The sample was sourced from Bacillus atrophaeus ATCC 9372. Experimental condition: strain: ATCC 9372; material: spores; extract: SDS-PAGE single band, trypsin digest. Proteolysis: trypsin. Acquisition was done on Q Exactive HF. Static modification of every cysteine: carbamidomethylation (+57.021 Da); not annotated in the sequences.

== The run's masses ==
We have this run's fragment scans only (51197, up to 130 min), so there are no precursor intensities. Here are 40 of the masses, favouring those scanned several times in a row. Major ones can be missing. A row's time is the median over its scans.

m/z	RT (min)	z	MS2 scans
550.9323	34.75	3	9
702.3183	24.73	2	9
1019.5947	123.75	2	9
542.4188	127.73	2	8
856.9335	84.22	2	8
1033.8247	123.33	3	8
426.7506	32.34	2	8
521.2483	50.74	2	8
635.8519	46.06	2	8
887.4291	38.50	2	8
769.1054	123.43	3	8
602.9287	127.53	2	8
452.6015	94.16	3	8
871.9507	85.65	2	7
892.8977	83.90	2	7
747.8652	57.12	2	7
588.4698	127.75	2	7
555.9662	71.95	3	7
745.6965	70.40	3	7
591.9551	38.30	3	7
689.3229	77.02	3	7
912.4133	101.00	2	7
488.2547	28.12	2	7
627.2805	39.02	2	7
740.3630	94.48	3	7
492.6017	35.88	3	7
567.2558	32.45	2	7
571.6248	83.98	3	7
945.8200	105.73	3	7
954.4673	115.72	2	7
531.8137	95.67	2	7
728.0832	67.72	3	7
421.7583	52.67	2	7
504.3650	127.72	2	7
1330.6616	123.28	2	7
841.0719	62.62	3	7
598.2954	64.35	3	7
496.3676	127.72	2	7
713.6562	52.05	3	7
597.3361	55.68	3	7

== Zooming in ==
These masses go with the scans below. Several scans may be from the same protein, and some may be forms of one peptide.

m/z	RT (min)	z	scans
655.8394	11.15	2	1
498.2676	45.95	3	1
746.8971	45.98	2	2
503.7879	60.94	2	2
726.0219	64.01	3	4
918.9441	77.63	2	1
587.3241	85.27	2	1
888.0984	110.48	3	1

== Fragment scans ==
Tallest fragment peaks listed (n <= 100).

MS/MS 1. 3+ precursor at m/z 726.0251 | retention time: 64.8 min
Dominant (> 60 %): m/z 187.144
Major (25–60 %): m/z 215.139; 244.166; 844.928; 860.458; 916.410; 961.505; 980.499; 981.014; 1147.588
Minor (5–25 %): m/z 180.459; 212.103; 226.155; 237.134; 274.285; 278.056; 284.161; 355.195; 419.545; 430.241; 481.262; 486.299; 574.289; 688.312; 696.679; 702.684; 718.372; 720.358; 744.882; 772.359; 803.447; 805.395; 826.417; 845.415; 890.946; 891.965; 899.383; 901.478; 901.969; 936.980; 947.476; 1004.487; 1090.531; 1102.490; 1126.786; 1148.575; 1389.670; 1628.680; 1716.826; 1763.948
Ions assigned: 244.166 = y2 +PK; 486.299 = y4 +KN; 803.447 = y7 +SMV; 860.458 = y8 +G; 961.505 = y9 +T; 481.262 = y9 2+; 1090.531 = y10 +E; 1147.588 = y11 +G; 574.289 = y11 2+; 1389.670 = y13 +EI; 744.882 = y14 2+ +V; 826.417 = y15 2+ +Y; 947.476 = y18 2+ +NGA; 1004.487 = y19 2+ +N; 688.312 = b7; 916.410 = b9 +VE; 226.155 = y2-H2O; 899.383 = b9-NH3; 720.358 = prec-NH3 3+
Possible peptides:
1. APNNGAYVEIGETGSMVKNPK - 0.99

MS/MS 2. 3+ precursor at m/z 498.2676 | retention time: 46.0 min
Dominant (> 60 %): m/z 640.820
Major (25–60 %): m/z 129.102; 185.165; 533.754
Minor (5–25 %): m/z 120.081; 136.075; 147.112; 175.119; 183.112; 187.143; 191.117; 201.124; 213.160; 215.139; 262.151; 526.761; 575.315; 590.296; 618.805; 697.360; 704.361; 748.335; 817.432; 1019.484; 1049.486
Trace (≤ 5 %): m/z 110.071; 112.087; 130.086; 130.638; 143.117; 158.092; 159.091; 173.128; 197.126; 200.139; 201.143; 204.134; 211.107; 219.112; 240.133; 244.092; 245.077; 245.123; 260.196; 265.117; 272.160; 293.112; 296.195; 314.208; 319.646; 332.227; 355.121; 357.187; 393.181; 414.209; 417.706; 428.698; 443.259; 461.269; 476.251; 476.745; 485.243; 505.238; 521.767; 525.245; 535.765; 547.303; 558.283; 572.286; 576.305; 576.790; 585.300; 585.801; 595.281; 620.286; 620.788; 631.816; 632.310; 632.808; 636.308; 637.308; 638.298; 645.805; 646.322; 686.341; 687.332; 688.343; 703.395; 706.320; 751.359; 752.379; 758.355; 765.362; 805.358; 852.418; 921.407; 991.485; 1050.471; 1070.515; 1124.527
Ions assigned: 175.119 = y1 +R; 262.151 = y2 +S; 505.238 = y4 +NE; 533.754 = y9 2+; 590.296 = y10 2+ +L; 640.820 = y11 2+ +T; 697.360 = y12 2+ +I; 213.160 = b2 +VI; 314.208 = b3 +T; 158.092 = y1-NH3; 245.123 = y2-NH3; 758.355 = y6-NH3; 525.245 = y9-NH3 2+; 631.816 = y11-H2O 2+; 632.310 = y11-NH3 2+; 296.195 = b3-H2O; 185.165 = a2; 187.143 = int IT-CO; 197.126 = int IT-H2O; 215.139 = int IT; 244.092 = int NE; 272.160 = int TLG; 112.087 = imm R-NH3; 136.075 = imm Y; 632.808 = y11-NH3 2+ 13C
Possible peptides:
1. VITLGAYNRNESR - 0.99

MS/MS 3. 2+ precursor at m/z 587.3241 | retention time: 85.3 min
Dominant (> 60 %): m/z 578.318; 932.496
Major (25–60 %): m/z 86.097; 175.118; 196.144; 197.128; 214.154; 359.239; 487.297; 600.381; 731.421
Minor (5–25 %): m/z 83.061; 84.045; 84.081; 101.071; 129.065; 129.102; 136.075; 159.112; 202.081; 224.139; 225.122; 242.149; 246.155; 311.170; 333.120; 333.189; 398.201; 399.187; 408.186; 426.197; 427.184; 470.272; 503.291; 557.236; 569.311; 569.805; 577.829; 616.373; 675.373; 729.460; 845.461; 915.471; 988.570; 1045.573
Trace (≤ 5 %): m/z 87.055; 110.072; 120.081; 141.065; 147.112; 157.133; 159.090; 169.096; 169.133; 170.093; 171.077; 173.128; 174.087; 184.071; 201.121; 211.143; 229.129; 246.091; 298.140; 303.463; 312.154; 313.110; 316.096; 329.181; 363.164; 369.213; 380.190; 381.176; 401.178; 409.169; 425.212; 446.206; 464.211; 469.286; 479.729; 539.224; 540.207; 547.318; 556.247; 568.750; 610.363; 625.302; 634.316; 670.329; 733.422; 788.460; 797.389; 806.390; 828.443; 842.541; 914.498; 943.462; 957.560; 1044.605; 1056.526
Ions assigned: 175.118 = y1 +R; 246.155 = y2 +A; 359.239 = y3 +L; 487.297 = y4 +Q; 600.381 = y5 +L; 731.421 = y6 +M; 845.461 = y7 +N; 932.496 = y8 +S; 1045.573 = y9 +L; 242.149 = b2 +QL; 329.181 = b3 +S; 229.129 = y2-NH3; 469.286 = y4-H2O; 470.272 = y4-NH3; 828.443 = y7-NH3; 915.471 = y8-NH3; 224.139 = b2-H2O; 225.122 = b2-NH3; 311.170 = b3-H2O; 312.154 = b3-NH3; 425.212 = b4-H2O; 426.197 = b4-NH3; 557.236 = b5-NH3; 797.389 = b7-H2O; 101.071 = a1; 214.154 = a2; 578.318 = prec-H2O 2+; 173.128 = int LS-CO; 174.087 = int SN-CO; 184.071 = int SN-H2O; 201.121 = int LS; 202.081 = int SN; 246.091 = int NM; 333.120 = int SNM; 446.206 = int LSNM; 84.045 = imm Q-NH3; 86.097 = imm L/I; 87.055 = imm N
Possible peptides:
1. QLSNMLQLAR - 0.99

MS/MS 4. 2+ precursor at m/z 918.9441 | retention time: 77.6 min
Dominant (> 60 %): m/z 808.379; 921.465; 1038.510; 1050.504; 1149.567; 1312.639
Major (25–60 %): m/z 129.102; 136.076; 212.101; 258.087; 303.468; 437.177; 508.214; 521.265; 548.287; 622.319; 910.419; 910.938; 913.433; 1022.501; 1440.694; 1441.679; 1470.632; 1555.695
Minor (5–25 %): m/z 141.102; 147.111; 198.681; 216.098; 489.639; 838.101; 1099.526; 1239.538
Relative to scan 1, the neutral mass is about 339.18 Da lighter. Shifted by that mass: that scan's y8 to 521.265 (y5 here), y9 to 622.319 (y6 here), y13 to 1050.504 (y10 here).
Ions assigned: 147.111 = y1 +K; 521.265 = y5; 622.319 = y6 +T; 808.379 = y8 +GE; 921.465 = y9 +I; 1050.504 = y10 +E; 1149.567 = y11 +V; 1312.639 = y12 +Y; 1440.694 = y14 +GA; 129.102 = y1-H2O; 437.177 = b5-NH3; 508.214 = b6-NH3; 141.102 = a2; 910.419 = prec-NH3 2+; 212.101 = int PN; 136.076 = imm Y
Possible peptides:
1. APNNGAYVEIGETGSMVK - 0.99

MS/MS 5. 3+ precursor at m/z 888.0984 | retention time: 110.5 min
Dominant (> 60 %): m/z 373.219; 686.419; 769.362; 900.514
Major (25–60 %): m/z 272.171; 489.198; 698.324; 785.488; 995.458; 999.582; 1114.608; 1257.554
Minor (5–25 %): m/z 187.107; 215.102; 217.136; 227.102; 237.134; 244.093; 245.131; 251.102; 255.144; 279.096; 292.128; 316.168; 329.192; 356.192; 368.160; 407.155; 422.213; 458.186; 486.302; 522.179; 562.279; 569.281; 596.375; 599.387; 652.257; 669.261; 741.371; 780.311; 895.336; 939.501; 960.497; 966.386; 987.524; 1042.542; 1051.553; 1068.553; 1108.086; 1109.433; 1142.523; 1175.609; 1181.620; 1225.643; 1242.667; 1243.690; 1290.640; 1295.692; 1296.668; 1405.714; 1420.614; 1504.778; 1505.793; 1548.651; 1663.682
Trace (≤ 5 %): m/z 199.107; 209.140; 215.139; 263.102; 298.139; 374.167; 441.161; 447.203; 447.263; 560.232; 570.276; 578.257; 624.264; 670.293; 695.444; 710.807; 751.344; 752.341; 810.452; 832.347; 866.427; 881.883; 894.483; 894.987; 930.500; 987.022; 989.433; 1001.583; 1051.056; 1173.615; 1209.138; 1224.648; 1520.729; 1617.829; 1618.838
Ions assigned: 272.171 = y2 +PR; 373.219 = y3 +T; 486.302 = y4 +I; 599.387 = y5 +L; 686.419 = y6 +S; 785.488 = y7 +V; 900.514 = y8 +D; 999.582 = y9 +V; 1114.608 = y10 +D; 1242.667 = y11 +Q; 237.134 = b2 +HV; 422.213 = b4 +GQ; 569.281 = b5 +F; 698.324 = b6 +E; 769.362 = b7 +A; 995.458 = b9 +PE; 1142.523 = b10 +F; 1257.554 = b11 +D; 1420.614 = b12 +Y; 710.807 = b12 2+; 832.347 = b14 2+ +QD; 881.883 = b15 2+ +V; 255.144 = y2-NH3; 356.192 = y3-NH3; 1224.648 = y11-H2O; 1225.643 = y11-NH3; 751.344 = b7-H2O; 752.341 = b7-NH3; 209.140 = a2; 741.371 = a7; 187.107 = int VS; 199.107 = int TP; 215.102 = int DV; 215.139 = int IT; 227.102 = int PE; 244.093 = int QD; 251.102 = int DY-CO; 263.102 = int FD; 279.096 = int DY; 292.128 = int YQ; 298.139 = int EAP; 374.167 = int PEF; 407.155 = int DYQ; 458.186 = int QDVD; 489.198 = int PEFD; 522.179 = int DYQD; 652.257 = int PEFDY
Possible peptides:
1. HVGQFEAPEFDYQDVDVSLITPR - 0.99
Probably mixed in: MLAMLQNAGLITLDSKVEAVDATQK/3 at m/z 887.47, with 245.131 = b2; 316.168 = b3; 562.279 = y5; 960.497 = y9; 1504.778 = y14

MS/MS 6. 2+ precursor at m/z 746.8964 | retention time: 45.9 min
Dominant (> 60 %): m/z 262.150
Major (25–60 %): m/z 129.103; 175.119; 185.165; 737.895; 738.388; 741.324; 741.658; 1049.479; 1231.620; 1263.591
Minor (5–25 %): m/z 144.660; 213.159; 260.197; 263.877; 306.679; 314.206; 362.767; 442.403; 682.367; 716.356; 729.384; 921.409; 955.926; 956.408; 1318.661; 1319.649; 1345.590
Same neutral mass as scan 2, in a different charge state and at about the same time. Recurring here: that scan's b2, b3, y1 and y2.
Ions assigned: 175.119 = y1 +R; 262.150 = y2 +S; 213.159 = b2 +VI; 314.206 = b3 +T; 1231.620 = b11; 1318.661 = b12 +S; 921.409 = y7-NH3; 1049.479 = y9-NH3; 1263.591 = y11-NH3; 185.165 = a2; 737.895 = prec-H2O 2+; 738.388 = prec-NH3 2+
Possible peptides:
1. VITLGAYNRNESR - 0.90

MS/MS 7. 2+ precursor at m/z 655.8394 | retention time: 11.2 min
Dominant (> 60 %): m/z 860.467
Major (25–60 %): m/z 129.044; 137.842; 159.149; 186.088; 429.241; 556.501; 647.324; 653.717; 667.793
Ions assigned: 429.241 = y4; 860.467 = y7 +QFR; 186.088 = b2 +GQ; 647.324 = prec-NH3 2+
Possible peptides:
1. GQQHQFRPGQK - 0.90

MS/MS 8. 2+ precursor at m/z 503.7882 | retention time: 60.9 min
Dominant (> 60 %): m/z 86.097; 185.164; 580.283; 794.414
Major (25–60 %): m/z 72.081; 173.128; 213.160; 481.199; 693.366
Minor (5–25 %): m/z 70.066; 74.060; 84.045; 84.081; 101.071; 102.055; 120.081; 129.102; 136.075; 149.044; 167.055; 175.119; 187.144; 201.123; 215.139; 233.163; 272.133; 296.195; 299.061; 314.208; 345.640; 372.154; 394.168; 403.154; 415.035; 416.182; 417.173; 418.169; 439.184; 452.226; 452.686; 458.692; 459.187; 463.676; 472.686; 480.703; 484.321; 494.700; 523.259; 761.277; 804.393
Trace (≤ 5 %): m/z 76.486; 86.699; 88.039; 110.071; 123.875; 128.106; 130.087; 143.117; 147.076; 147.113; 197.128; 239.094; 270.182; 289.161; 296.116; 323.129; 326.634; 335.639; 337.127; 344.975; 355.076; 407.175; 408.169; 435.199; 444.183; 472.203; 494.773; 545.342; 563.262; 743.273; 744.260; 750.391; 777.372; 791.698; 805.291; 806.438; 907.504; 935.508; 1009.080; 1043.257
Against scan 6, the neutral mass is about 486.22 Da lighter. Shared peaks include that scan's b2, b3 and y1.
Ions assigned: 175.119 = y1 +R; 289.161 = y2 +N; 452.226 = y3 +Y; 523.259 = y4 +A; 580.283 = y5 +G; 693.366 = y6 +L; 794.414 = y7 +T; 907.504 = y8 +I; 213.160 = b2 +VI; 314.208 = b3 +T; 484.321 = b5 +LG; 272.133 = y2-NH3; 435.199 = y3-NH3; 563.262 = y5-NH3; 296.195 = b3-H2O; 185.164 = a2; 187.144 = int IT-CO; 197.128 = int IT-H2O; 215.139 = int IT; 72.081 = imm V; 74.060 = imm T; 86.097 = imm L/I; 136.075 = imm Y
Possible peptides:
1. VITLGAYNR - 0.99

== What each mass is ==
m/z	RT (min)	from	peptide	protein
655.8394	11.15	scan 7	GQQHQFRPGQK	YjzC family protein (A0ABM5LUS6)
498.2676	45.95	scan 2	VITLGAYNRNESR	sdhA
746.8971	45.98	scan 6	VITLGAYNRNESR	sdhA
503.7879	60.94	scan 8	VITLGAYNR	sdhA
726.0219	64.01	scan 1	APNNGAYVEIGETGSMVKNPK	YjzC family protein (A0ABM5LUS6)
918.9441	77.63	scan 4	APNNGAYVEIGETGSMVK	YjzC family protein (A0ABM5LUS6)
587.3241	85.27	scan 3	QLSNMLQLAR	sdhA
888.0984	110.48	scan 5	HVGQFEAPEFDYQDVDVSLITPR	sdhA

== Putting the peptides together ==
- Scans 1, 4 and 7: 3 peptides of YjzC family protein (BATR1942_03260, A0ABM5LUS6). These scans cover residues 2-33 of its 59 residues.
- Scans 2, 3, 5, 6 and 8: 4 peptides of succinate dehydrogenase (sdhA, A0ABM5M012). These scans cover residues 507-529 and 553-575 of its 586 residues.